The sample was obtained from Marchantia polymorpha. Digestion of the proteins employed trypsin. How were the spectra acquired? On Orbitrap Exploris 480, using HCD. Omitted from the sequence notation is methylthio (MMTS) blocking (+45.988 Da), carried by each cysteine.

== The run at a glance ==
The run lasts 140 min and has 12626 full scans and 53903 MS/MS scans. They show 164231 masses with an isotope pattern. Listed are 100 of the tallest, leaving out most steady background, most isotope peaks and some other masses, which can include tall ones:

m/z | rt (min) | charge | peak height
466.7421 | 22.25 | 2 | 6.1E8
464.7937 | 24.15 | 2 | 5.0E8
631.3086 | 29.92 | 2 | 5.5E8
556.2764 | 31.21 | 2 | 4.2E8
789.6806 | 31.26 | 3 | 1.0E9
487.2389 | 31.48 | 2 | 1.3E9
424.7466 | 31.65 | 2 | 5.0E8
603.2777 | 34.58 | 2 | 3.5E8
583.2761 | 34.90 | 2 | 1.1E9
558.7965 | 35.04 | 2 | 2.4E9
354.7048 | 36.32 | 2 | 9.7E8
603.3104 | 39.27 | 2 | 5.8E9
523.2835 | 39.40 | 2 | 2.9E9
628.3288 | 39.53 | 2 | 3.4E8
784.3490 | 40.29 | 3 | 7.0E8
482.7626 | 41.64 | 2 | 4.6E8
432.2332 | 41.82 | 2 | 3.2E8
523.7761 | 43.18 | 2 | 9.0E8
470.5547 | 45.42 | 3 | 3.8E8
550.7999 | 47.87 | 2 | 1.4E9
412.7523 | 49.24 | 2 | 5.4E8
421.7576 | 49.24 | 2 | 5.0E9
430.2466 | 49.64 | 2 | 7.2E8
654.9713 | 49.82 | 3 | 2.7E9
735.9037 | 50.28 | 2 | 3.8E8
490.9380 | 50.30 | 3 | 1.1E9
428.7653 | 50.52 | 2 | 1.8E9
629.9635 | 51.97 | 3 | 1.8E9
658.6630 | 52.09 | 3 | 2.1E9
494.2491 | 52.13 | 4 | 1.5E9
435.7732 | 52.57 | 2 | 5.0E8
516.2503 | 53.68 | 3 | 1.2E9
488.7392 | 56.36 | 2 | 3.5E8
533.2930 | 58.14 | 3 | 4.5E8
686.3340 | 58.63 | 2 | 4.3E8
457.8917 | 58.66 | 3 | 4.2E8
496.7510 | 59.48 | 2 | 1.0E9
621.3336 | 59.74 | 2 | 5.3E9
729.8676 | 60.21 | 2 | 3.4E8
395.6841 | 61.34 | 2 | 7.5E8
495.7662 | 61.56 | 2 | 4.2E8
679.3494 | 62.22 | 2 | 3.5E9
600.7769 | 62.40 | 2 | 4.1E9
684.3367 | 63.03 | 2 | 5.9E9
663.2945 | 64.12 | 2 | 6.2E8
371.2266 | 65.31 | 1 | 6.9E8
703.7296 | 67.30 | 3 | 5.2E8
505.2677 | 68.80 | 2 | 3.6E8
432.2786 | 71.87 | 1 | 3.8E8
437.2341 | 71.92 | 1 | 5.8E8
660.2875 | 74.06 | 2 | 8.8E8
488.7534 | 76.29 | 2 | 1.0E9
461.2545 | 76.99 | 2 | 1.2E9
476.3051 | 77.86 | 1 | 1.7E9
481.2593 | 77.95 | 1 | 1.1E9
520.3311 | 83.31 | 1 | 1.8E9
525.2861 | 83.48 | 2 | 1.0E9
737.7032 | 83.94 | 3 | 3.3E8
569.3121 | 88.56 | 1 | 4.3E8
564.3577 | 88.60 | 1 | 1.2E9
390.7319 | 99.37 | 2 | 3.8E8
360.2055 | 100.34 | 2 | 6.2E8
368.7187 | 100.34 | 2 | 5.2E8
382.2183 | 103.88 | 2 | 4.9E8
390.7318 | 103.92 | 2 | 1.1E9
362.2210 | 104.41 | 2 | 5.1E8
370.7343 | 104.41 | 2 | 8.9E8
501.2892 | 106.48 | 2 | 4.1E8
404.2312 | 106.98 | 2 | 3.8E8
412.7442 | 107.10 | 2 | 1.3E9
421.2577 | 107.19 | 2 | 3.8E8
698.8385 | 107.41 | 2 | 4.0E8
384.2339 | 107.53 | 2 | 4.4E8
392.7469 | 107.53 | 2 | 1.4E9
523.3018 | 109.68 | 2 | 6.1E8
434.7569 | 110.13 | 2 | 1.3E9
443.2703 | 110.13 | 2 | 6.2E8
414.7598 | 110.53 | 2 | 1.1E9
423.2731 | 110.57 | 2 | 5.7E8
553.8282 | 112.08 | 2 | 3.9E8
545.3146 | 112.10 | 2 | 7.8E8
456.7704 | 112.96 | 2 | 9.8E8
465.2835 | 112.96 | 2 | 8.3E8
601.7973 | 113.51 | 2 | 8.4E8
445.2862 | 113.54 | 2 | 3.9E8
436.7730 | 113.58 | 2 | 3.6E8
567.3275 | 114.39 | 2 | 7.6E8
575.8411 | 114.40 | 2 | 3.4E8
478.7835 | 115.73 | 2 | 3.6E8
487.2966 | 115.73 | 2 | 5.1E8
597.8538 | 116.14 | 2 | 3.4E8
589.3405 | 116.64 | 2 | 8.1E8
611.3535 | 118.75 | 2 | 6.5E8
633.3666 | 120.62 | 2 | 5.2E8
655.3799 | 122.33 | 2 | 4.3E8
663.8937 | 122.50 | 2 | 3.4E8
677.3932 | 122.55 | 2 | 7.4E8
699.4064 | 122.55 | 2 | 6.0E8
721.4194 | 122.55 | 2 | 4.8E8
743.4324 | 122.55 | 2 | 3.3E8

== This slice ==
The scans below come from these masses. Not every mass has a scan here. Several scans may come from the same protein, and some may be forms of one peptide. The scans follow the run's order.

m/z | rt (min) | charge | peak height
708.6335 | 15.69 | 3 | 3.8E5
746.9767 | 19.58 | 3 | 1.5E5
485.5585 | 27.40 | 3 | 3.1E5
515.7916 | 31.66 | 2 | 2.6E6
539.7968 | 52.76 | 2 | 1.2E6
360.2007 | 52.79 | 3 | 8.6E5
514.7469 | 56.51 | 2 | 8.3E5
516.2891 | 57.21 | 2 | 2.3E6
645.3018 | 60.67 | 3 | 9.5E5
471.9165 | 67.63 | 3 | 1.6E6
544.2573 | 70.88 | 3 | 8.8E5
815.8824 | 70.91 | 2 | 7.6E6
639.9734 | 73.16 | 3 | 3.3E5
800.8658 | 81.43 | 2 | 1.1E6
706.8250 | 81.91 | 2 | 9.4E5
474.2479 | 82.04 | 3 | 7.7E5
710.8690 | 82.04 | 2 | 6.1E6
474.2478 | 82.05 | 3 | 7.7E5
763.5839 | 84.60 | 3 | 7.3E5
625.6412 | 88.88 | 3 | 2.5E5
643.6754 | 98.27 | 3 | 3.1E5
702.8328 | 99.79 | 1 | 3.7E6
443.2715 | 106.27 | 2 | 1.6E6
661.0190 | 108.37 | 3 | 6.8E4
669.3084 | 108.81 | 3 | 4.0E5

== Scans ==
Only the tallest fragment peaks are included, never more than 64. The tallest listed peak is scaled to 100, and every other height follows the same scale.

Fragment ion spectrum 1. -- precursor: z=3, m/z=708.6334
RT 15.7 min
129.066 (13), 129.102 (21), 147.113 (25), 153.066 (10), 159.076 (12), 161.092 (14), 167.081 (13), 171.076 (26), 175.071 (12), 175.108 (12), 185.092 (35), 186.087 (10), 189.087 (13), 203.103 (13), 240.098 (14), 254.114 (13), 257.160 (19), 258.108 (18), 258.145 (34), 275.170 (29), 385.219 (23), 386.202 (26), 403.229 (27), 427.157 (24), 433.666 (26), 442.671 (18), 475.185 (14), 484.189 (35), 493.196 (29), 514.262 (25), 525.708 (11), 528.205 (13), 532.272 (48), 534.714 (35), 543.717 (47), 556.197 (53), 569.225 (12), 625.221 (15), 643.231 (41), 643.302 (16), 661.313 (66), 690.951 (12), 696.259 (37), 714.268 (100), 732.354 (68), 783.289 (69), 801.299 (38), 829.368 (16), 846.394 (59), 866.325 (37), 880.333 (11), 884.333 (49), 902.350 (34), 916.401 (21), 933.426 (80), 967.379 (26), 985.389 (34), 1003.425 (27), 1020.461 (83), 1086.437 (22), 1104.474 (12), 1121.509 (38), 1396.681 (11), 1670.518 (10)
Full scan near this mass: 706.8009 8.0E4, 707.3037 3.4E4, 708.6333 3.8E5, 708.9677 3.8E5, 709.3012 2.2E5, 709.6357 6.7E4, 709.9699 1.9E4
Identified fragments: y1 +K = 147.113; y2 +Q = 275.170; y3 +Q = 403.229; y4 +E = 532.272; y5 +E = 661.313; y6 +A = 732.354; y7 +N = 846.394; y8 +S = 933.426; y9 +S = 1020.461; y10 +T = 1121.509; b2 +SS = 175.071; b4 +DH = 427.157; b5 +E = 556.197; b6 +S = 643.231; b7 +A = 714.268; b8 +S = 801.299; b9 +T = 902.350; y1-18 = 129.102; y2-18 = 257.160; y2-17 = 258.145; y3-18 = 385.219; y3-17 = 386.202; y4-18 = 514.262; y5-18 = 643.302; y7-17 = 829.368; y8-17 = 916.401; y9-17 = 1003.425; y10-17 = 1104.474; b6-18 = 625.221; b7-18 = 696.259; b8-18 = 783.289; b9-18 = 884.333; b9-18(2+) = 442.671; b10-18 = 985.389; b10-18(2+) = 493.196; b11-18 = 1086.437; b11-18(2+) = 543.717; a5 = 528.205; int(SA) = 159.076; int(ST-28) = 161.092; int(ST-18) = 171.076; int(TT-28) = 175.108; int(TT-18) = 185.092; int(NA) = 186.087; int(ST) = 189.087; int(TT) = 203.103; int(EQ-18) = 240.098; int(EQ) = 258.108
Best candidate: SSDHESASTTTSSNAEEQQK 99%

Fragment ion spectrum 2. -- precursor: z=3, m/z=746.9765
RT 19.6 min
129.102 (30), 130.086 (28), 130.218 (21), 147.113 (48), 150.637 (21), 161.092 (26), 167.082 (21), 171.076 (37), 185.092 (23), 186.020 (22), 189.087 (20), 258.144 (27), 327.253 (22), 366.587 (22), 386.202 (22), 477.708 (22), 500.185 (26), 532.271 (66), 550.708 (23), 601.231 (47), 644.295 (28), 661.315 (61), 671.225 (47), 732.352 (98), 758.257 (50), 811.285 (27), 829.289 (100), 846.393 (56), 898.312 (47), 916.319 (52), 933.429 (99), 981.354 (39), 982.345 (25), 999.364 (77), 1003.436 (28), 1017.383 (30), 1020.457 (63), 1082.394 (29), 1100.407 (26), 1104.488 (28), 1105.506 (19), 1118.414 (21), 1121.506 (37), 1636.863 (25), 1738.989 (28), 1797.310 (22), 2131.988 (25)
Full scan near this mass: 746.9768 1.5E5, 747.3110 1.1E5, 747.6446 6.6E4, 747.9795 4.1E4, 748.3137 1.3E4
Against scan 1, this peptide measures about 115.03 Da heavier. The peaks in common include that scan's y1, y4, y5, y6, y7, y8, y9 and y10. Moved by the same mass: scan 1's b5 to 671.225 (b6 here), b6 to 758.257 (b7 here), b7 to 829.289 (b8 here), b8 to 916.319 (b9 here), b9 to 1017.383 (b10 here).
Identified fragments: y1 +K = 147.113; y4 +EQQ = 532.271; y5 +E = 661.315; y6 +A = 732.352; y7 +N = 846.393; y8 +S = 933.429; y9 +S = 1020.457; y10 +T = 1121.506; b6 = 671.225; b7 +S = 758.257; b8 +A = 829.289; b9 +S = 916.319; b10 +T = 1017.383; b11 +T = 1118.414; y1-18 = 129.102; y1-17 = 130.086; y2-17 = 258.144; y3-17 = 386.202; y9-17 = 1003.436; y10-17 = 1104.488; b8-18 = 811.285; b9-18 = 898.312; b10-18 = 999.364; b10-18(2+) = 500.185; b11-18 = 1100.407; b11-18(2+) = 550.708; b12-18(2+) = 601.231; int(ST-28) = 161.092; int(ST-18) = 171.076; int(ST) = 189.087
Best candidate: DSSDHESASTTTSSNAEEQQK 99%

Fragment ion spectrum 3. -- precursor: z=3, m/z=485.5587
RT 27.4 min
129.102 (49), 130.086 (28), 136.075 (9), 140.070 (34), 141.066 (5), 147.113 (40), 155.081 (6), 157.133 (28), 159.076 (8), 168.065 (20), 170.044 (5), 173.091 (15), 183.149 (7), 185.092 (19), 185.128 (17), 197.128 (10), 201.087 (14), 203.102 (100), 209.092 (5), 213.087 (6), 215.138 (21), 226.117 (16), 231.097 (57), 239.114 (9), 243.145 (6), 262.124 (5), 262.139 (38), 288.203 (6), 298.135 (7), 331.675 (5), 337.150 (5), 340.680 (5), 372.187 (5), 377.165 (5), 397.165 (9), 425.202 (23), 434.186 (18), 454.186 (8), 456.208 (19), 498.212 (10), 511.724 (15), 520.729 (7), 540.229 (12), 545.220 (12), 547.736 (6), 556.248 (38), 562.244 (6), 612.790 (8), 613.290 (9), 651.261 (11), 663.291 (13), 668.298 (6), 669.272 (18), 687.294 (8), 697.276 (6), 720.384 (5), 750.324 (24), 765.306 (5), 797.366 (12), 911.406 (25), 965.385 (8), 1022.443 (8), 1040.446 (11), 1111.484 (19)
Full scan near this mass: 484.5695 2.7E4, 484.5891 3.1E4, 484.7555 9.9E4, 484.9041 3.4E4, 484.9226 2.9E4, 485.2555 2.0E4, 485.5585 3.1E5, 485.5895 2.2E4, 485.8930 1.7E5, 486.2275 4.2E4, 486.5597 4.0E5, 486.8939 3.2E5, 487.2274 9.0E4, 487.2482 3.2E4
Identified fragments: y1 +K = 147.113; y2 +D = 262.139; y3 +Y = 425.202; y4 +D = 540.229; y5 +E = 669.272; y6 +K = 797.366; y7 +N = 911.406; y7(2+) = 456.208; y8 +E = 1040.446; y8(2+) = 520.729; y9 +A = 1111.484; y9(2+) = 556.248; y10(2+) +I = 612.790; b2 +TE = 231.097; y1-18 = 129.102; y1-17 = 130.086; y5-18 = 651.261; y8-18 = 1022.443; y8-18(2+) = 511.724; y9-17(2+) = 547.736; b2-18 = 213.087; a2 = 203.102; int(IA-28) = 157.133; int(AE-28) = 173.091; int(IA) = 185.128; int(AE) = 201.087; int(NK) = 243.145; int(ENK) = 372.187; imm(Y) = 136.075; y10(2+)+i = 613.290
Best candidate: TEIAENKEDYDK 99%

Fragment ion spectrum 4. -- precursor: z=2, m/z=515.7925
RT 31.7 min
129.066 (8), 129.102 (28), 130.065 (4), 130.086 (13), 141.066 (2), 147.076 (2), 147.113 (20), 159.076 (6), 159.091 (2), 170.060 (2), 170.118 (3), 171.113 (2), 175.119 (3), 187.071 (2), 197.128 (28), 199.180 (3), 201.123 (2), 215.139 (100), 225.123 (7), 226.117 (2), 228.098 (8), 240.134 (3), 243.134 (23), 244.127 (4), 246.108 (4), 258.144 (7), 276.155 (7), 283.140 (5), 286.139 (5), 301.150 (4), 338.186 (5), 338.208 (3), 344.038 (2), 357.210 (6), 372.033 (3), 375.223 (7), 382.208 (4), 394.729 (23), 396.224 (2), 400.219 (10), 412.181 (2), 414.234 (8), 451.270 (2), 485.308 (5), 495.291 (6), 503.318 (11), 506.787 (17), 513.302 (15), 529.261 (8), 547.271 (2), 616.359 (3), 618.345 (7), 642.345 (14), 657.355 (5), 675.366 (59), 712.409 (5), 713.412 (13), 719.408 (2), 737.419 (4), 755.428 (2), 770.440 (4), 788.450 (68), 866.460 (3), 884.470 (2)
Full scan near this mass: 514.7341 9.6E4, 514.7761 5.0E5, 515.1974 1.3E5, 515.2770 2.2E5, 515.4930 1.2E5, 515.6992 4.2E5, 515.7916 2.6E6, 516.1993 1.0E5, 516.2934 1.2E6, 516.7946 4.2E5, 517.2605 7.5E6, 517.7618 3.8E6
Identified fragments: y1 +K = 147.113; y2 +E = 276.155; y3 +V = 375.223; y4 +K = 503.318; y5 +D = 618.345; y6 +G = 675.366; y6(2+) = 338.186; y7 +L = 788.450; y7(2+) = 394.729; y8(2+) +I = 451.270; b2 +EI = 243.134; b7 = 755.428; b8 +E = 884.470; y1-18 = 129.102; y1-17 = 130.086; y2-18 = 258.144; y3-18 = 357.210; y4-18 = 485.308; y6-18 = 657.355; y7-18 = 770.440; b2-18 = 225.123; b3-18 = 338.208; b7-18 = 737.419; b8-18 = 866.460; a2 = 215.139; precursor-18(2+) = 506.787; int(LG) = 171.113; int(DK) = 244.127; int(LGD) = 286.139; int(GDK) = 301.150; int(GDKV) = 400.219; int(LGDK) = 414.234
Best candidate: EILGDKVEK 99%

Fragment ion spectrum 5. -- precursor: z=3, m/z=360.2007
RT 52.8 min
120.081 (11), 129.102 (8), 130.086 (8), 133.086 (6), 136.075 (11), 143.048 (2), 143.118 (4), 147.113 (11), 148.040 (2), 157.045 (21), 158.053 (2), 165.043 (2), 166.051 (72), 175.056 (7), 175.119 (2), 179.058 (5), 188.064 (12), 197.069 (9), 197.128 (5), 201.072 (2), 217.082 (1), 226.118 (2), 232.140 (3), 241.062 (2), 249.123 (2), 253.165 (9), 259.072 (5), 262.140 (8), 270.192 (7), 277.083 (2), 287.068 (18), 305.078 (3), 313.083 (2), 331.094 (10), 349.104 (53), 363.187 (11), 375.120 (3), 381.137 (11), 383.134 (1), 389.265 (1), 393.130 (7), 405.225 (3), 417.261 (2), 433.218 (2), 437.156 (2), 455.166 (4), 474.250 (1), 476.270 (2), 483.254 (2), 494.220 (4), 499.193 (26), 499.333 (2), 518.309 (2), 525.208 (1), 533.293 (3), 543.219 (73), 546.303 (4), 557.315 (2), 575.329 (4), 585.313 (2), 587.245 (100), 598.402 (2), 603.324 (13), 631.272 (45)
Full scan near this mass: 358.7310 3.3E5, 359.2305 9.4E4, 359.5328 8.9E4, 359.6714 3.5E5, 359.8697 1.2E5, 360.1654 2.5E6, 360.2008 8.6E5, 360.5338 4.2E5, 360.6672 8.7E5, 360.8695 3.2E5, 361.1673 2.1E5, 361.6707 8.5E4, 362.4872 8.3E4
Identified fragments: y1 +K = 147.113; y2 +D = 262.140; y3 +T = 363.187; y4 +L = 476.270; y5 +G = 533.293; y8(2+) +RFE = 483.254; b2 +IR = 270.192; b3 +F = 417.261; b4 +E = 546.303; b5 +G = 603.324; y1-18 = 129.102; y1-17 = 130.086; y8-18(2+) = 474.250; b2-17 = 253.165; b5-18 = 585.313; a3 = 389.265; a4 = 518.309; a5 = 575.329; imm(F) = 120.081
Best candidate: IRFEGLTDK 90%

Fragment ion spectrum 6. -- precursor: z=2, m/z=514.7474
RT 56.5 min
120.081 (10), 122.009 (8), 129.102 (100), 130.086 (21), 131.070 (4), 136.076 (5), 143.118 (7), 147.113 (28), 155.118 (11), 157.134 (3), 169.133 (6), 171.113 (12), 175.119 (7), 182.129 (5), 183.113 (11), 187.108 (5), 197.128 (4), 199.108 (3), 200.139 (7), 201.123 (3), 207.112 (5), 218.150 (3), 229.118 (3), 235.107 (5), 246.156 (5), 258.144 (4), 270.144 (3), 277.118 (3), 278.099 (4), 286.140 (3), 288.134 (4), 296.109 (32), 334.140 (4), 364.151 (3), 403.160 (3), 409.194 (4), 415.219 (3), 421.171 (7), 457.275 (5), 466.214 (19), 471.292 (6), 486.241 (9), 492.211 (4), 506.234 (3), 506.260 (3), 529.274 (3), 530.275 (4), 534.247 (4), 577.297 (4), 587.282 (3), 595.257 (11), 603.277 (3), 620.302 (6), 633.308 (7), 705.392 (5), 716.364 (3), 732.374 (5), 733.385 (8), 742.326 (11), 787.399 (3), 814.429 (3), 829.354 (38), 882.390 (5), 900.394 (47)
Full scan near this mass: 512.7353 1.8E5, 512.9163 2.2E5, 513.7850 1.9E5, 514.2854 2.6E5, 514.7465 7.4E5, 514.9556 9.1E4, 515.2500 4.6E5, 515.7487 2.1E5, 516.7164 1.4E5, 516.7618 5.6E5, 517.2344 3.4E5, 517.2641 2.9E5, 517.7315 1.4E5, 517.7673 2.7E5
Identified fragments: y1 +K = 147.113; y2 +C = 296.109; y3 +L = 409.194; y4 +G = 466.214; y5 +E = 595.257; y6 +F = 742.326; y7 +S = 829.354; y8 +A = 900.394; b2 +KA = 200.139; b6 = 620.302; b7 +L = 733.385; b8 +C = 882.390; y1-18 = 129.102; y1-17 = 130.086; y2-18 = 278.099; b2-18 = 182.129; b2-17 = 183.113; b3-17 = 270.144; b6-17 = 603.277; b7-17 = 716.364; a7 = 705.392; precursor-17(2+) = 506.234; int(GL-28) = 143.118; int(GL) = 171.113; int(SF-28) = 207.112; int(SF) = 235.107; int(FE) = 277.118; int(FEG) = 334.140; int(SFE) = 364.151; int(SFEG) = 421.171; imm(F) = 120.081
Best candidate: KASFEGLCK 99%

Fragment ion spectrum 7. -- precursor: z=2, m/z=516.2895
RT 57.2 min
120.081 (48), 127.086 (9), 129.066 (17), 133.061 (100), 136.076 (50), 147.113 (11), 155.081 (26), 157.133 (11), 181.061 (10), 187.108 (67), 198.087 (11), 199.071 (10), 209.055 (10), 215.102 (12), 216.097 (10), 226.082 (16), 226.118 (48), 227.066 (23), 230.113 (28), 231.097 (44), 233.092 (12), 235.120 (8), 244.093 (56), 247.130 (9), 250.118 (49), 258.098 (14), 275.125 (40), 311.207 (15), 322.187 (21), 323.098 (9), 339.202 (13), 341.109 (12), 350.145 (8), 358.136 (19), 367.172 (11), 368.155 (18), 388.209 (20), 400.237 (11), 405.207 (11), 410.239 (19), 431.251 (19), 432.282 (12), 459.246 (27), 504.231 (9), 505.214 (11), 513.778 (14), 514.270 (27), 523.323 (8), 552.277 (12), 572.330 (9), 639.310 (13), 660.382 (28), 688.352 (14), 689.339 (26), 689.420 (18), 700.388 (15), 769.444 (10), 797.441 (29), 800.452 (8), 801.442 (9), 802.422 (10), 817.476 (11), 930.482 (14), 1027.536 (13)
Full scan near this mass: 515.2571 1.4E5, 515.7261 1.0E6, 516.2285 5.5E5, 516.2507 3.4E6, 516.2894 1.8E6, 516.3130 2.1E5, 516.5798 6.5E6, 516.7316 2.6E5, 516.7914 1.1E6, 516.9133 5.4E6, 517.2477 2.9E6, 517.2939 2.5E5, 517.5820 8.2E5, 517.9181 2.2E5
Identified fragments: y1 +K = 147.113; y4 +ATI = 432.282; y7 +SAV = 689.420; y8 +Q = 817.476; b2 +DV = 215.102; y8-17 = 800.452; y8-18(2+) = 400.237; a2 = 187.108
Best candidate: DVQSAVATIK 90%

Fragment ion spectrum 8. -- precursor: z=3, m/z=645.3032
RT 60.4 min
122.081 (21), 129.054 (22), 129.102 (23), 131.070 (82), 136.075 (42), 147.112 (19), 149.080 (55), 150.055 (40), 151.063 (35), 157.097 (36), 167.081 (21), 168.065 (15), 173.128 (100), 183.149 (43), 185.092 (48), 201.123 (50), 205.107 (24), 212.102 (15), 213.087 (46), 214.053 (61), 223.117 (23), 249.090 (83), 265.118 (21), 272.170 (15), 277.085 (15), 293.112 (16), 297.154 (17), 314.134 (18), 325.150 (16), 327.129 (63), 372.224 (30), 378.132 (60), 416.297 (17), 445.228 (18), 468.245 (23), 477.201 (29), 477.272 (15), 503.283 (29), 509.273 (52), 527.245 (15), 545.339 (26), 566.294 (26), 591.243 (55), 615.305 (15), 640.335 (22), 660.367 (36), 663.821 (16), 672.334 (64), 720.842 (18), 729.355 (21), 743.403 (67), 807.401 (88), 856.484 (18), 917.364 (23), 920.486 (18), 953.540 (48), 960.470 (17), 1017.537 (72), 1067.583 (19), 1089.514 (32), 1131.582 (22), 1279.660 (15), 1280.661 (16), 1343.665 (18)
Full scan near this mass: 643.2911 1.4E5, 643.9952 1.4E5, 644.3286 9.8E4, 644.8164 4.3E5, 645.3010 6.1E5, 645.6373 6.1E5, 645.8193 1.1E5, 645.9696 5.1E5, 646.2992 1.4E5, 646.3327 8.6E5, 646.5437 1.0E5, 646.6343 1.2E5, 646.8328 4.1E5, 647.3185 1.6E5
Identified fragments: y1 +K = 147.112; y3 +LR = 416.297; y4 +E = 545.339; y5 +D = 660.367; y6 +M(ox) = 807.401; y7 +I = 920.486; y8 +P = 1017.537; y8(2+) = 509.273; y9 +N = 1131.582; y9(2+) = 566.294; y11 +PD = 1343.665; y11(2+) = 672.334; y12(2+) +N = 729.355; b2 +TM(ox) = 249.090; b3 +E = 378.132; b4 +V = 477.201; b5 +N = 591.243; b8 +PDN = 917.364; y1-18 = 129.102; y6-64 = 743.403; y7-64 = 856.484; y8-64 = 953.540; y8-64(2+) = 477.272; y9-64 = 1067.583; y11-64 = 1279.660; y11-64(2+) = 640.335; y11-17(2+) = 663.821; y12-17(2+) = 720.842; b2-64 = 185.092; b3-64 = 314.134; b5-64 = 527.245; int(NPD) = 327.129; y11-64+i = 1280.661
Best candidate: TM(ox)EVNPDNPIM(ox)DELRK 99%

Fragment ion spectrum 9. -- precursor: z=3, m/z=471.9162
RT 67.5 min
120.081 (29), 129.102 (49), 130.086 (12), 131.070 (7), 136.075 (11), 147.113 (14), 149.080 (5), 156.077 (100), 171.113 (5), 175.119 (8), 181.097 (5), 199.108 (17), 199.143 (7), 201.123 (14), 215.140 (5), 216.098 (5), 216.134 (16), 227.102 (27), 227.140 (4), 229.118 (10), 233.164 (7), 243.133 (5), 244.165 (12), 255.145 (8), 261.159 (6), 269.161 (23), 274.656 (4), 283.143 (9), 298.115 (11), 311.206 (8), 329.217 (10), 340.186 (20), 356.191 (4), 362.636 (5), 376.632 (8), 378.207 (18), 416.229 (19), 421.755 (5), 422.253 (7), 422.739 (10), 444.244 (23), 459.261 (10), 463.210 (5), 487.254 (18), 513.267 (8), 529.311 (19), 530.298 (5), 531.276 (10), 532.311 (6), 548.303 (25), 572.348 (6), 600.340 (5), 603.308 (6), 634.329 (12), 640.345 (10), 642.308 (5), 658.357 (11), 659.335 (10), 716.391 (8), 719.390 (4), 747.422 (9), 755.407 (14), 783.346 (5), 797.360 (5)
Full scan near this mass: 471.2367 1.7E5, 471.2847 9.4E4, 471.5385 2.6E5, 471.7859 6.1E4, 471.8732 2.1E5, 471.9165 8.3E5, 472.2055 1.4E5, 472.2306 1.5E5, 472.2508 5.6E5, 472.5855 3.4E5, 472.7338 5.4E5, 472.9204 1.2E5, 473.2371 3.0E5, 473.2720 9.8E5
Identified fragments: y1 +H = 156.077; y2 +I = 269.161; y3 +F = 416.229; y4 +L = 529.311; y5 +E = 658.357; y6 +P = 755.407; y6(2+) = 378.207; b2 +SK = 216.134; b3 +L = 329.217; b4 +D = 444.244; b5 +S = 531.276; b6 +Q = 659.335; y5-18 = 640.345; b2-17 = 199.108; b3-18 = 311.206; b5-18 = 513.267; b6-17 = 642.308; int(LD-28) = 201.123; int(EL-28) = 215.140; int(SQ) = 216.098; int(PE) = 227.102; int(LD) = 229.118; int(LF-28) = 233.164; int(EL) = 243.133; int(LF) = 261.159; int(PEL) = 340.186; int(PELF) = 487.254; int(PELFI) = 600.340; imm(F) = 120.081
Best candidate: SKLDSQPELFIH 99%

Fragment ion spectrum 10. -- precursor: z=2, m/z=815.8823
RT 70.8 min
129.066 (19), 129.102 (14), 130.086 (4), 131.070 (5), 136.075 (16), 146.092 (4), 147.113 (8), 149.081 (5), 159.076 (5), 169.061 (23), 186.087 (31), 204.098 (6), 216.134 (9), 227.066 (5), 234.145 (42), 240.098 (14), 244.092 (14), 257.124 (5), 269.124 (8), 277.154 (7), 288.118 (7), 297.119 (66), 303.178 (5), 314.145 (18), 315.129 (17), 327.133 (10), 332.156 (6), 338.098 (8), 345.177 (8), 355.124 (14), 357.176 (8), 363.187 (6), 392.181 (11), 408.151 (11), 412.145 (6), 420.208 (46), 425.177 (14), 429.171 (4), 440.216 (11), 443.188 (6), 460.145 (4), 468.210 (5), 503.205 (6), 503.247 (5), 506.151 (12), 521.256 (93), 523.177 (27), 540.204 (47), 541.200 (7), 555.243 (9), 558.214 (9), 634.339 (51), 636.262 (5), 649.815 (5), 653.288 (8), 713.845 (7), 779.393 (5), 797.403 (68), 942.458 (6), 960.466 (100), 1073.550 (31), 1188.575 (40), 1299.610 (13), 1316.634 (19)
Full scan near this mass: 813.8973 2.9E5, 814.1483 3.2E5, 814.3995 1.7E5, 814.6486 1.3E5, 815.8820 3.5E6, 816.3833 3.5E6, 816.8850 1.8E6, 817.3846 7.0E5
Identified fragments: y1 +K = 147.113; y2 +S = 234.145; y3 +E = 363.187; y4 +G = 420.208; y5 +T = 521.256; y6 +I = 634.339; y7 +Y = 797.403; y8 +Y = 960.466; y9 +I = 1073.550; y10 +D = 1188.575; y11 +Q = 1316.634; b3 +EGQ = 315.129; b4 +Q = 443.188; b5 +D = 558.214; y1-18 = 129.102; y1-17 = 130.086; y2-18 = 216.134; y3-18 = 345.177; y5-18 = 503.247; y7-18 = 779.393; y8-18 = 942.458; y11-17 = 1299.610; y11-18(2+) = 649.815; y12-18(2+) = 713.845; b2-18 = 169.061; b3-18 = 297.119; b4-18 = 425.177; b5-18 = 540.204; b6-18 = 653.288; a2 = 159.076; int(GQ) = 186.087; int(QD) = 244.092; int(QQ) = 257.124; int(IY) = 277.154; int(TGE) = 288.118; int(GQQ) = 314.145; int(YY) = 327.133; int(QDI) = 357.176; int(DIY) = 392.181; int(GQQD) = 429.171; int(IYY) = 440.216; int(DIYY) = 555.243; imm(Y) = 136.075
Best candidate: EGQQDIYYITGESK 99%

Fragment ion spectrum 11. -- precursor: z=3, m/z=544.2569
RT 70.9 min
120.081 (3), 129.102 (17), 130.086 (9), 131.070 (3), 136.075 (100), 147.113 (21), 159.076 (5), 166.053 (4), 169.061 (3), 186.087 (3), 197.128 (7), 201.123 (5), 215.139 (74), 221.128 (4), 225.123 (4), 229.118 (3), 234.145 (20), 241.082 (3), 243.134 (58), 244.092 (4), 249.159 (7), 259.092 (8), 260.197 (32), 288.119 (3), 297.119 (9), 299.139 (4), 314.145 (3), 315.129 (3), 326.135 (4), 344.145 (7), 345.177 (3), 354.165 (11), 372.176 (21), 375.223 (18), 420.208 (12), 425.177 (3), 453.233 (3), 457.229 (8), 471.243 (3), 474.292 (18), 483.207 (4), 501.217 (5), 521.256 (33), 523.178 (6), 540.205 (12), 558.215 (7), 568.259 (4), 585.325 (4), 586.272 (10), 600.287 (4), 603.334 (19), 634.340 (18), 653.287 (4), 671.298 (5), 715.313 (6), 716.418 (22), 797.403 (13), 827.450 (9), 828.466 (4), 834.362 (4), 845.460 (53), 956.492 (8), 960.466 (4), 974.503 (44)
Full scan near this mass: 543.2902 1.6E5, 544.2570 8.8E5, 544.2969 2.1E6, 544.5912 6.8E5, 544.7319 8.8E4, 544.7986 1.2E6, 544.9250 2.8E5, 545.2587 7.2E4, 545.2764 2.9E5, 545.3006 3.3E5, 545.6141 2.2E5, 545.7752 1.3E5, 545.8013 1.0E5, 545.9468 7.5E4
The same neutral mass as scan 10, in a different charge state and at about the same time. Shared peaks include scan 10's b5, y1, y2, y4, y5, y6, y7 and y8.
Identified fragments: y1 +K = 147.113; y2 +S = 234.145; y4 +GE = 420.208; y5 +T = 521.256; y6 +I = 634.340; y7 +Y = 797.403; y8 +Y = 960.466; b3 +EGQ = 315.129; b5 +QD = 558.215; b6 +I = 671.298; b7 +Y = 834.362; y1-18 = 129.102; y1-17 = 130.086; y3-18 = 345.177; b2-18 = 169.061; b3-18 = 297.119; b4-18 = 425.177; b5-18 = 540.205; b6-18 = 653.287; a2 = 159.076; int(TGE) = 288.119; int(GQQ) = 314.145; imm(Y) = 136.075
Best candidate: EGQQDIYYITGESK 99%
Looks chimeric with: IEELEVDIK [z=2] - b2 = 243.134; y2 = 260.197; b3 = 372.176; y3 = 375.223; y4 = 474.292; y5 = 603.334; y6 = 716.418; y7 = 845.460; y8 = 974.503

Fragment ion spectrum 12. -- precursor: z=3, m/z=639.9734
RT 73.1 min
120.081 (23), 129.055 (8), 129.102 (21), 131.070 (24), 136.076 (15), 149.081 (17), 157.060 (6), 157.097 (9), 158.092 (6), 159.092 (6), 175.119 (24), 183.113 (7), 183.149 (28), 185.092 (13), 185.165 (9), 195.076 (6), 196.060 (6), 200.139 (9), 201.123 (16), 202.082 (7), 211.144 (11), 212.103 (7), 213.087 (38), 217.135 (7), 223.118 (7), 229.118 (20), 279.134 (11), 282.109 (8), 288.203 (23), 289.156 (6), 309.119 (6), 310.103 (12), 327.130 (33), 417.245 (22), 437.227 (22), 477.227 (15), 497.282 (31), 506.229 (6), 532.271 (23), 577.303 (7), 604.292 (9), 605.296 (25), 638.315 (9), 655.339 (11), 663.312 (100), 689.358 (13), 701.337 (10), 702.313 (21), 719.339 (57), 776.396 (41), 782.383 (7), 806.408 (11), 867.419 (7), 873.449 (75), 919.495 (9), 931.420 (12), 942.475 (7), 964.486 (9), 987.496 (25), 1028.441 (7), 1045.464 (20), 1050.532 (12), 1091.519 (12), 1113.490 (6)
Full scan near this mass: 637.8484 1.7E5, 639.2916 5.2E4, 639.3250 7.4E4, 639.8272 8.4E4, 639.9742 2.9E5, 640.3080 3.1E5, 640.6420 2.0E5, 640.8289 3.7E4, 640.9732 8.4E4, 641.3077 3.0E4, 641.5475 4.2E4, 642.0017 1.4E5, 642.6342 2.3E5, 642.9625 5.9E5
Identified fragments: y1 +R = 175.119; y2 +L = 288.203; y3 +E = 417.245; y4 +D = 532.271; y5 +M = 663.312; y6 +I = 776.396; y7 +P = 873.449; y7(2+) = 437.227; y8 +N = 987.496; b4 = 506.229; b5 +V = 605.296; b6 +N = 719.339; b8 +PD = 931.420; b9 +N = 1045.464; y1-17 = 158.092; b6-64 = 655.339; b6-17 = 702.313; b8-64 = 867.419; b9-17 = 1028.441; a5 = 577.303; int(PI-28) = 183.149; int(PD-28) = 185.092; int(EV-28) = 201.123; int(PI) = 211.144; int(NP) = 212.103; int(PD) = 213.087; int(EV) = 229.118; int(NPD) = 327.130
Best candidate: KTM(ox)EVNPDNPIMDELR 99%

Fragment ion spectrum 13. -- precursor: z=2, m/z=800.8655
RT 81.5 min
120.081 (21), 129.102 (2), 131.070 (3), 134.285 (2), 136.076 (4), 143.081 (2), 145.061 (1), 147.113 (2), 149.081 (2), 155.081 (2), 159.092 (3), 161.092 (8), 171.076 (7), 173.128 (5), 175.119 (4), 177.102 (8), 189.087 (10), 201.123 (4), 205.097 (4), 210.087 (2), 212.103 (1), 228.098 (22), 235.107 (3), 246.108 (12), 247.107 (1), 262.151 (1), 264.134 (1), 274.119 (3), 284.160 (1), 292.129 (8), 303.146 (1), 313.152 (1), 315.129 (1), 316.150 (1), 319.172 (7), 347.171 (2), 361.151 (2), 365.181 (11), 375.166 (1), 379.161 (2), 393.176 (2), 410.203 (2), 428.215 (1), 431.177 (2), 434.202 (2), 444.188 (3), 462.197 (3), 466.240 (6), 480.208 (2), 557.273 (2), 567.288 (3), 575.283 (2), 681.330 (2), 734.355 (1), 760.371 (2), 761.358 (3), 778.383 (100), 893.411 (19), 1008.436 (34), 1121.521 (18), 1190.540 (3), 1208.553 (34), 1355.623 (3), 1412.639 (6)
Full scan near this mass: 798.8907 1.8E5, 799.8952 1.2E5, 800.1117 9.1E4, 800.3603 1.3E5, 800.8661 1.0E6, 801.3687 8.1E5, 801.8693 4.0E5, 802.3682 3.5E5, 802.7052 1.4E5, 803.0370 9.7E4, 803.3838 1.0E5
Identified fragments: y1 +R = 175.119; y2 +S = 262.151; y3 +G = 319.172; y4 +F = 466.240; y5 +T = 567.288; y6 +N = 681.330; y7 +P = 778.383; y8 +D = 893.411; y9 +D = 1008.436; y10 +L = 1121.521; y11 +S = 1208.553; y12 +F = 1355.623; y13 +G = 1412.639; b2 +TS = 189.087; b3 +G = 246.108; b4 +F = 393.176; b5 +S = 480.208; y7-18 = 760.371; y7-17 = 761.358; y11-18 = 1190.540; b2-18 = 171.076; b3-18 = 228.098; b4-18 = 375.166; b5-18 = 462.197; b6-18 = 575.283; a2 = 161.092; a4 = 365.181; int(SG) = 145.061; int(SL-28) = 173.128; int(GF-28) = 177.102; int(SL) = 201.123; int(GF) = 205.097; int(PN) = 212.103; int(FS) = 235.107; int(SGF-18) = 274.119; int(SGF) = 292.129; int(PNT) = 313.152; int(SLD) = 316.150; int(SGFS) = 379.161; int(SLDD) = 431.177; imm(F) = 120.081
Best candidate: TSGFSLDDPNTFGSR 99%

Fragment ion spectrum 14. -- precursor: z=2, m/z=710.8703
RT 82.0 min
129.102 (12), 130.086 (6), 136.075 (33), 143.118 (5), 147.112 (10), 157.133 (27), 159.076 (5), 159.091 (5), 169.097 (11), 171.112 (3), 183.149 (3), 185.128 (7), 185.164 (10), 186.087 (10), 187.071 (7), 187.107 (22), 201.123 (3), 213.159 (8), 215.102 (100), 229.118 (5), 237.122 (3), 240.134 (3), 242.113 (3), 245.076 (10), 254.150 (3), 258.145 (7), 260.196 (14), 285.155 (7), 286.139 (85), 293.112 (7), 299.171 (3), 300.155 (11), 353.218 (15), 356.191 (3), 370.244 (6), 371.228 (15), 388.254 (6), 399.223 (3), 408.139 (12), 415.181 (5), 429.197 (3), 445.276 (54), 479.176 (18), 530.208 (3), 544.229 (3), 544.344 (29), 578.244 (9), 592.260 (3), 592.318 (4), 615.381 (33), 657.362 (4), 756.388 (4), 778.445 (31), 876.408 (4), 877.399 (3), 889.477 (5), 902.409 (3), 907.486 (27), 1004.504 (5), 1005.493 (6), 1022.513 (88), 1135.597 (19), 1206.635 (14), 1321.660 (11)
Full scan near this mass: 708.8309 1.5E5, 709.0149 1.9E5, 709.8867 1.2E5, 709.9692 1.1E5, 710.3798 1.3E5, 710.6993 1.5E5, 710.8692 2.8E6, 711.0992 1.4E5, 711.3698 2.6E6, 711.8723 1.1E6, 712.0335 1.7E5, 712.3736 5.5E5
Identified fragments: y1 +K = 147.112; y2 +L = 260.196; y3 +Q = 388.254; y4 +G = 445.276; y5 +V = 544.344; y6 +A = 615.381; y7 +Y = 778.445; y8 +E = 907.486; y9 +D = 1022.513; y10 +I = 1135.597; y11 +A = 1206.635; y12 +D = 1321.660; b2 +VD = 215.102; b3 +A = 286.139; b4 +I = 399.223; b8 = 877.399; y1-18 = 129.102; y1-17 = 130.086; y3-18 = 370.244; y3-17 = 371.228; y8-18 = 889.477; y9-18 = 1004.504; y9-17 = 1005.493; a2 = 187.107; a3 = 258.145; int(AV-28) = 143.118; int(AI-28) = 157.133; int(DA-28) = 159.076; int(AV) = 171.112; int(AI) = 185.128; int(GQ) = 186.087; int(DA) = 187.071; int(ID-28) = 201.123; int(ID) = 229.118; int(DE) = 245.076; int(VGQ) = 285.155; int(EY) = 293.112; int(GQL) = 299.171; int(DAI) = 300.155; int(AVGQ) = 356.191; int(DEY) = 408.139; int(DAID) = 415.181; int(AIDE) = 429.197; int(DEYA) = 479.176; imm(Y) = 136.075
Best candidate: VDAIDEYAVGQLK 99%

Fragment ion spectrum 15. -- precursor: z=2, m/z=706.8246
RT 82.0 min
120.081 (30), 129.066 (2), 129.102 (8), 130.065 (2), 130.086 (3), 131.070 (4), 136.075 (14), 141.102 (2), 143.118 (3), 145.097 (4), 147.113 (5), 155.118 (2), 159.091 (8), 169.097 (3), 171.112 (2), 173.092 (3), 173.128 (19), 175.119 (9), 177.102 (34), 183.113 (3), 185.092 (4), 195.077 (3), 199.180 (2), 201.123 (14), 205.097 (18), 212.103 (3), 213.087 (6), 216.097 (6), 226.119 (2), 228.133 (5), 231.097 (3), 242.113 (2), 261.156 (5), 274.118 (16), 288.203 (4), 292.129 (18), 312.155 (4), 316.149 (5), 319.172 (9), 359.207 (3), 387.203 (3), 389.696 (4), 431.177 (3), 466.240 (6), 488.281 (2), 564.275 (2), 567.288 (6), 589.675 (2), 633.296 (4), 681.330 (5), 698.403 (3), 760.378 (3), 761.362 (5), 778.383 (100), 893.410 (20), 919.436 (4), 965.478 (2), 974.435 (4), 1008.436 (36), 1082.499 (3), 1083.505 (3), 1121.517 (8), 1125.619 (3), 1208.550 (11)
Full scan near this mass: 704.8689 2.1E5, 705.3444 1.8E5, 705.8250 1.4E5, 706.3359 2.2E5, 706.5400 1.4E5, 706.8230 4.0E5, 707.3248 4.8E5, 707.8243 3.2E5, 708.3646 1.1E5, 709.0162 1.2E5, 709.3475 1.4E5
Relative to scan 13, the neutral mass is about 188.08 Da lighter. Recurring here: that scan's y4, y5, y6, y7, y8, y9, y10 and y11. Shifted by that mass: scan 13's b4 to 205.097 (b2 here), b5 to 292.129 (b3 here).
Identified fragments: y1 +R = 175.119; y3 +GS = 319.172; y4 +F = 466.240; y5 +T = 567.288; y6 +N = 681.330; y7 +P = 778.383; y7(2+) = 389.696; y8 +D = 893.410; y9 +D = 1008.436; y10 +L = 1121.517; y11 +S = 1208.550; b2 +GF = 205.097; b3 +S = 292.129; y7-18 = 760.378; y7-17 = 761.362; b3-18 = 274.118; b4-18 = 387.203; a2 = 177.102; int(SL-28) = 173.128; int(SL-18) = 183.113; int(DP-28) = 185.092; int(SL) = 201.123; int(PN) = 212.103; int(DP) = 213.087; int(NT) = 216.097; int(SLD) = 316.149; int(SLDD) = 431.177; imm(F) = 120.081
Best candidate: GFSLDDPNTFGSR 99%

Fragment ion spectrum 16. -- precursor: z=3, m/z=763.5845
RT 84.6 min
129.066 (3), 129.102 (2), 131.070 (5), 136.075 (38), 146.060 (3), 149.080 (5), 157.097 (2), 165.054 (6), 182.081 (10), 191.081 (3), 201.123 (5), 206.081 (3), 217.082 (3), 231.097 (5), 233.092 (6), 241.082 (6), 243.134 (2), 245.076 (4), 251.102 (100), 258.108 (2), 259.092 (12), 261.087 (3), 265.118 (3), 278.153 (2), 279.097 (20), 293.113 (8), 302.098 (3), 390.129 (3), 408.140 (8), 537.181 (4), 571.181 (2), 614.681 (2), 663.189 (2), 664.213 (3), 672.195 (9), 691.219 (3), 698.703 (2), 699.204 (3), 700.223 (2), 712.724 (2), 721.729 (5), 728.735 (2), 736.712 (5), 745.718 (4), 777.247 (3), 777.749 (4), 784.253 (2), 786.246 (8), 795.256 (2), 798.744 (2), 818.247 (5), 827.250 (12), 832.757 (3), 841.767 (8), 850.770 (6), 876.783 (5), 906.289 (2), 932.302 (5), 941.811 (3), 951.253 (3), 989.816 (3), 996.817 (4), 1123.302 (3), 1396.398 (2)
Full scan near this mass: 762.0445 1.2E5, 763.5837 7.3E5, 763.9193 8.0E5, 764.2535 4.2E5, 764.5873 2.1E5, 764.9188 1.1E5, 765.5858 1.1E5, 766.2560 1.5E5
Identified fragments: y1 +Y = 182.081; y8 = 951.253; y10 +GD = 1123.302; y13 +SAD = 1396.398; b2 +DY = 279.097; b3 +E = 408.140; b4 +E = 537.181; y2-18 = 293.113; b2-18 = 261.087; b3-18 = 390.129; a2 = 251.102; int(GA) = 129.066; int(VG-28) = 129.102; int(VG) = 157.097; int(ES) = 217.082; int(EE-28) = 231.097; int(EE-18) = 241.082; int(ED) = 245.076; int(GAE) = 258.108; int(EE) = 259.092; int(DGE) = 302.098; imm(Y) = 136.075
Best candidate: DYEEVGAESADGDGEDGEDEY, carrying a calcium ion in place of two protons (+37.947 Da) at an undetermined site 40%; none of these 60%

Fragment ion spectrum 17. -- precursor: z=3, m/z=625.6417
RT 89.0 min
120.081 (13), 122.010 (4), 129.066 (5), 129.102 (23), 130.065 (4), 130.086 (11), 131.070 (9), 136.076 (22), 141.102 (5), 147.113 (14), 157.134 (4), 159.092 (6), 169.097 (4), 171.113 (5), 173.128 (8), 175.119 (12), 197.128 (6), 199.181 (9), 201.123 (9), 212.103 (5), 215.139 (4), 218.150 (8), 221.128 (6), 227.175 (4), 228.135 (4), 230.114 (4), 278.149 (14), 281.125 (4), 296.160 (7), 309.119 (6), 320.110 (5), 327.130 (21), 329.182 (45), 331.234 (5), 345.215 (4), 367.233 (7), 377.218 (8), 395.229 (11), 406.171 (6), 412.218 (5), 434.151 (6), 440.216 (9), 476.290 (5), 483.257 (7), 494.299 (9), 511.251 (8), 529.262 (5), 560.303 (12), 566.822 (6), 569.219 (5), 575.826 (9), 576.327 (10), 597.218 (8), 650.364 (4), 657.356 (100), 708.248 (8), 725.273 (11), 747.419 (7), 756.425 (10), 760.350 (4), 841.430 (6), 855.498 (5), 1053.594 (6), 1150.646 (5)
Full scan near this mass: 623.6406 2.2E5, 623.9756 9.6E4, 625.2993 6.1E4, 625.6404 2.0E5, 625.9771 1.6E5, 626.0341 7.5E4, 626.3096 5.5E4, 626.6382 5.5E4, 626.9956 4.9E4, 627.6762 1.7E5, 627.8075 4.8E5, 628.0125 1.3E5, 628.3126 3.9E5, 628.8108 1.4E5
Identified fragments: y1 +K = 147.113; y2 +A = 218.150; y3 +L = 331.234; y6 +GGD = 560.303; y7 +P = 657.356; y7(2+) = 329.182; y8 +V = 756.425; y9 +V = 855.498; y11 +PT = 1053.594; y12 +P = 1150.646; y12(2+) = 575.826; b3 +CGI = 320.110; b4 +N = 434.151; b5 +Y = 597.218; b6 +Q = 725.273; y1-18 = 129.102; y1-17 = 130.086; y2-17 = 201.123; y12-18(2+) = 566.822; b6-17 = 708.248; a1 = 122.010; a5 = 569.219; int(GI) = 171.113; int(VP) = 197.128; int(PGG) = 212.103; int(IN) = 228.135; int(PPT-18) = 278.149; int(PPT) = 296.160; int(PGGD) = 327.130; int(PPTV) = 395.229; int(NYQ) = 406.171; int(PGGDL) = 440.216; int(PPTVV) = 494.299; int(PGGDLA) = 511.251; imm(Y) = 136.076; y12(2+)+i = 576.327
Best candidate: CGINYQPPTVVPGGDLAK 99%

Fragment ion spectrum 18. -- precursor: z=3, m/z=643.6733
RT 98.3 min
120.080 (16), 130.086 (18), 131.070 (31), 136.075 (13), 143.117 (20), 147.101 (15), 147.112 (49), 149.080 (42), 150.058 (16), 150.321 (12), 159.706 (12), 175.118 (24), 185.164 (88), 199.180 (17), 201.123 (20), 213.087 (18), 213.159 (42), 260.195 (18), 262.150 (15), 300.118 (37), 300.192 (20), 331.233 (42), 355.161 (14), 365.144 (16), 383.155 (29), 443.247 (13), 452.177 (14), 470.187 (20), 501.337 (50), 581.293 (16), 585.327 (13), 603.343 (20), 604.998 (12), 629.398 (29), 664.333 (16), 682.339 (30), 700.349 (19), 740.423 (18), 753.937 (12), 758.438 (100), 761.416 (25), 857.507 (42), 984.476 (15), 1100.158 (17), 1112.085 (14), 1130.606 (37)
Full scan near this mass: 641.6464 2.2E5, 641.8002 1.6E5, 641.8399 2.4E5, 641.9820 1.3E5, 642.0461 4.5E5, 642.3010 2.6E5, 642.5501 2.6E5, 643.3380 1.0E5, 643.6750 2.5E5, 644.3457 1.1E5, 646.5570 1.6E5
Identified fragments: y1 +K = 147.112; y2 +I = 260.195; y3 +A = 331.233; y5 +GL = 501.337; y6 +Q = 629.398; y7 +E = 758.438; y8 +V = 857.507; y11 +SDA = 1130.606; b2 +IV = 213.159; b3 +S = 300.192; b7 = 700.349; y1-17 = 130.086; y7-18 = 740.423; b6-18 = 581.293; b7-18 = 682.339; a2 = 185.164; int(TV) = 201.123; int(PD) = 213.087; int(SPD) = 300.118
Best candidate: IVSPDSTVSDAVEQGLAIK 99%

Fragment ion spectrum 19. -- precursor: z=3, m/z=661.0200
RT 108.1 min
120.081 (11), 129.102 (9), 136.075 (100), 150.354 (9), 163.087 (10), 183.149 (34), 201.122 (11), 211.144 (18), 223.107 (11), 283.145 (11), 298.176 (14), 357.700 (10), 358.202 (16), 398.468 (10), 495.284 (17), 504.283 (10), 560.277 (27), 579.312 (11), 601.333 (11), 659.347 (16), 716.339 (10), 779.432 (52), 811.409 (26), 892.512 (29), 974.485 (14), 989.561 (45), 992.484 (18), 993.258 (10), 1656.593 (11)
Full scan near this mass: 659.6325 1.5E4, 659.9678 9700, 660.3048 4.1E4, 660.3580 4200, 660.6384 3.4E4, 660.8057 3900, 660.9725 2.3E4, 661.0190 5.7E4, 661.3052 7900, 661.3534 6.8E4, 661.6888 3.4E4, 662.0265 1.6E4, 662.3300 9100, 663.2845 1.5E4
Identified fragments: y4 = 579.312; y6 +SL = 779.432; y7 +I = 892.512; y8 +P = 989.561; y8(2+) = 495.284; b8 = 992.484; y1-18 = 129.102; b7-18 = 811.409; b8-18 = 974.485; int(PI-28) = 183.149; int(IS) = 201.122; int(PI) = 211.144; int(PIS) = 298.176; int(ISLW(kyn)) = 504.283; int(PISLW(kyn)) = 601.333; imm(F) = 120.081; imm(Y) = 136.075
Best candidate: KHSEFISYPISLW(kyn)IEK 40%; none of these 60%

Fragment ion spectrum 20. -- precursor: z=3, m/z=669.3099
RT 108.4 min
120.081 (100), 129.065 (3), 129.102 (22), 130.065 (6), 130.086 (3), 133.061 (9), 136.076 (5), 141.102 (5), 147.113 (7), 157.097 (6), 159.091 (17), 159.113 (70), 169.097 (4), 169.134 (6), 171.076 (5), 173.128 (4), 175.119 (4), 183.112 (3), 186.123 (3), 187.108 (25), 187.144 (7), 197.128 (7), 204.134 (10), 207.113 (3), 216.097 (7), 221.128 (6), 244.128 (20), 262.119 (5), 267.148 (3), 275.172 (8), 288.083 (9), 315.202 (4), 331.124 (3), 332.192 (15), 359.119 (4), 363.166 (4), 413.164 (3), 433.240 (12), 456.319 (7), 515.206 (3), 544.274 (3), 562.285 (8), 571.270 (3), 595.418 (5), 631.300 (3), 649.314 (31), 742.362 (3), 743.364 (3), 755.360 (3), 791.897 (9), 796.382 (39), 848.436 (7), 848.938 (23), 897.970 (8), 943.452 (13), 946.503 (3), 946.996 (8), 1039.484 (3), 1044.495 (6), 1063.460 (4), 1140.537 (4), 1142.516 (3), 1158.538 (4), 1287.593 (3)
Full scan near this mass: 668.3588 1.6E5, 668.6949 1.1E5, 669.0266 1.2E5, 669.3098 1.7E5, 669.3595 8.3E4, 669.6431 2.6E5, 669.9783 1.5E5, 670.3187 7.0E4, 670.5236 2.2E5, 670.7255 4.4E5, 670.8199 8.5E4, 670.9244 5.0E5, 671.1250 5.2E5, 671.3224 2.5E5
Identified fragments: y1 +K = 147.113; y2 +G = 204.134; y3 +A = 275.172; y4 +G = 332.192; y5 +T = 433.240; y6 +E = 562.285; y7 +S = 649.314; y8 +F = 796.382; y9 +F = 943.452; y10 +T = 1044.495; y11 +N = 1158.538; b2 +SV = 187.108; b3 +G = 244.128; b11 = 1063.460; y1-18 = 129.102; y1-17 = 130.086; y2-18 = 186.123; y6-18 = 544.274; y7-18 = 631.300; y11-18 = 1140.537; y12-18 = 1287.593; b2-18 = 169.097; a2 = 159.113; int(GA) = 129.065; int(VG) = 157.097; int(NT) = 216.097; int(FN) = 262.119; int(GDD) = 288.083; int(GDDA) = 359.119; int(FNT) = 363.166; imm(F) = 120.081
Best candidate: SVGVGDDAFNTFFSETGAGK 99%

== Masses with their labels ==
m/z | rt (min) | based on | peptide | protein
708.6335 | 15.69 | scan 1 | SSDHESASTTTSSNAEEQQK | Peptidase S54 rhomboid domain-containing protein (A0A176W4P3)
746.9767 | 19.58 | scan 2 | DSSDHESASTTTSSNAEEQQK | Peptidase S54 rhomboid domain-containing protein (A0A176W4P3)
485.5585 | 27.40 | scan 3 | TEIAENKEDYDK | Histidine kinase/HSP90-like ATPase domain-containing protein (A0A176WK91)
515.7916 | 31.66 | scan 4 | EILGDKVEK | Histidine kinase/HSP90-like ATPase domain-containing protein (A0A176WK91)
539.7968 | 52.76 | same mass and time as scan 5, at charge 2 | IRFEGLTDK | Histidine kinase/HSP90-like ATPase domain-containing protein (A0A176WK91)
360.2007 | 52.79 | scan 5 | IRFEGLTDK | Histidine kinase/HSP90-like ATPase domain-containing protein (A0A176WK91)
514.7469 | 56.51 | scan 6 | KASFEGLCK | Histidine kinase/HSP90-like ATPase domain-containing protein (A0A176WK91)
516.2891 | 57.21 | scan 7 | DVQSAVATIK | a variant or close relative of Tubulin alpha chain (A0A176W7C9)
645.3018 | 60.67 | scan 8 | TM(ox)EVNPDNPIM(ox)DELRK | Histidine kinase/HSP90-like ATPase domain-containing protein (A0A176WK91)
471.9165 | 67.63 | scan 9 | SKLDSQPELFIH | Histidine kinase/HSP90-like ATPase domain-containing protein (A0A176WK91)
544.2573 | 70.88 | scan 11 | EGQQDIYYITGESK | Histidine kinase/HSP90-like ATPase domain-containing protein (A0A176WK91)
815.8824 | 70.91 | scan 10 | EGQQDIYYITGESK | Histidine kinase/HSP90-like ATPase domain-containing protein (A0A176WK91)
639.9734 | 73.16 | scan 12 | KTM(ox)EVNPDNPIMDELR | Histidine kinase/HSP90-like ATPase domain-containing protein (A0A176WK91)
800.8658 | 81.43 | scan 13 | TSGFSLDDPNTFGSR | Histidine kinase/HSP90-like ATPase domain-containing protein (A0A176WK91)
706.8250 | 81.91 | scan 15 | GFSLDDPNTFGSR | Histidine kinase/HSP90-like ATPase domain-containing protein (A0A176WK91)
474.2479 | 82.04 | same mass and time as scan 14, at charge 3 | VDAIDEYAVGQLK | Histidine kinase/HSP90-like ATPase domain-containing protein (A0A176WK91)
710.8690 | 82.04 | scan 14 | VDAIDEYAVGQLK | Histidine kinase/HSP90-like ATPase domain-containing protein (A0A176WK91)
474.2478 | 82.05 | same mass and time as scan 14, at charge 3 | VDAIDEYAVGQLK | Histidine kinase/HSP90-like ATPase domain-containing protein (A0A176WK91)
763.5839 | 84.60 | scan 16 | DYEEVGAESADGDGEDGEDEY with a calcium ion in place of two protons (+37.947 Da) (unlocalised) (only a guess) | Tubulin alpha chain (A0A176W7C9), if the peptide is right
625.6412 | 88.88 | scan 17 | CGINYQPPTVVPGGDLAK | Tubulin alpha chain (A0A176W7C9)
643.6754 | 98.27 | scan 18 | IVSPDSTVSDAVEQGLAIK | Peptidase S54 rhomboid domain-containing protein (A0A176W4P3)
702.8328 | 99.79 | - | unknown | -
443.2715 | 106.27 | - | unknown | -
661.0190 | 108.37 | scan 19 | KHSEFISYPISLW(kyn)IEK (only a guess) | Histidine kinase/HSP90-like ATPase domain-containing protein (A0A176WK91), if the peptide is right
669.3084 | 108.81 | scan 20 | SVGVGDDAFNTFFSETGAGK | Tubulin alpha chain (A0A176W7C9)

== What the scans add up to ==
- Scans 1, 2 and 18: 3 peptides of Peptidase S54 rhomboid domain-containing protein (AXG93_3911s1170, A0A176W4P3). These scans cover residues 109-148 of its 567 residues.
- Scans 3, 4, 5, 6, 8, 9, 10, 11, 12, 13, 14 and 15: 11 peptides of Histidine kinase/HSP90-like ATPase domain-containing protein (AXG93_4689s1050, A0A176WK91). These scans cover residues 52-72, 400-411, 461-474, 497-509, 540-548, 552-560, 607-623 and 648-662 of its 703 residues. Scan 19 may belong here too.
- Scans 7, 17 and 20: 3 peptides of Tubulin alpha chain (AXG93_2507s1070, A0A176W7C9) or of its close relatives. Scan 16 may belong here too.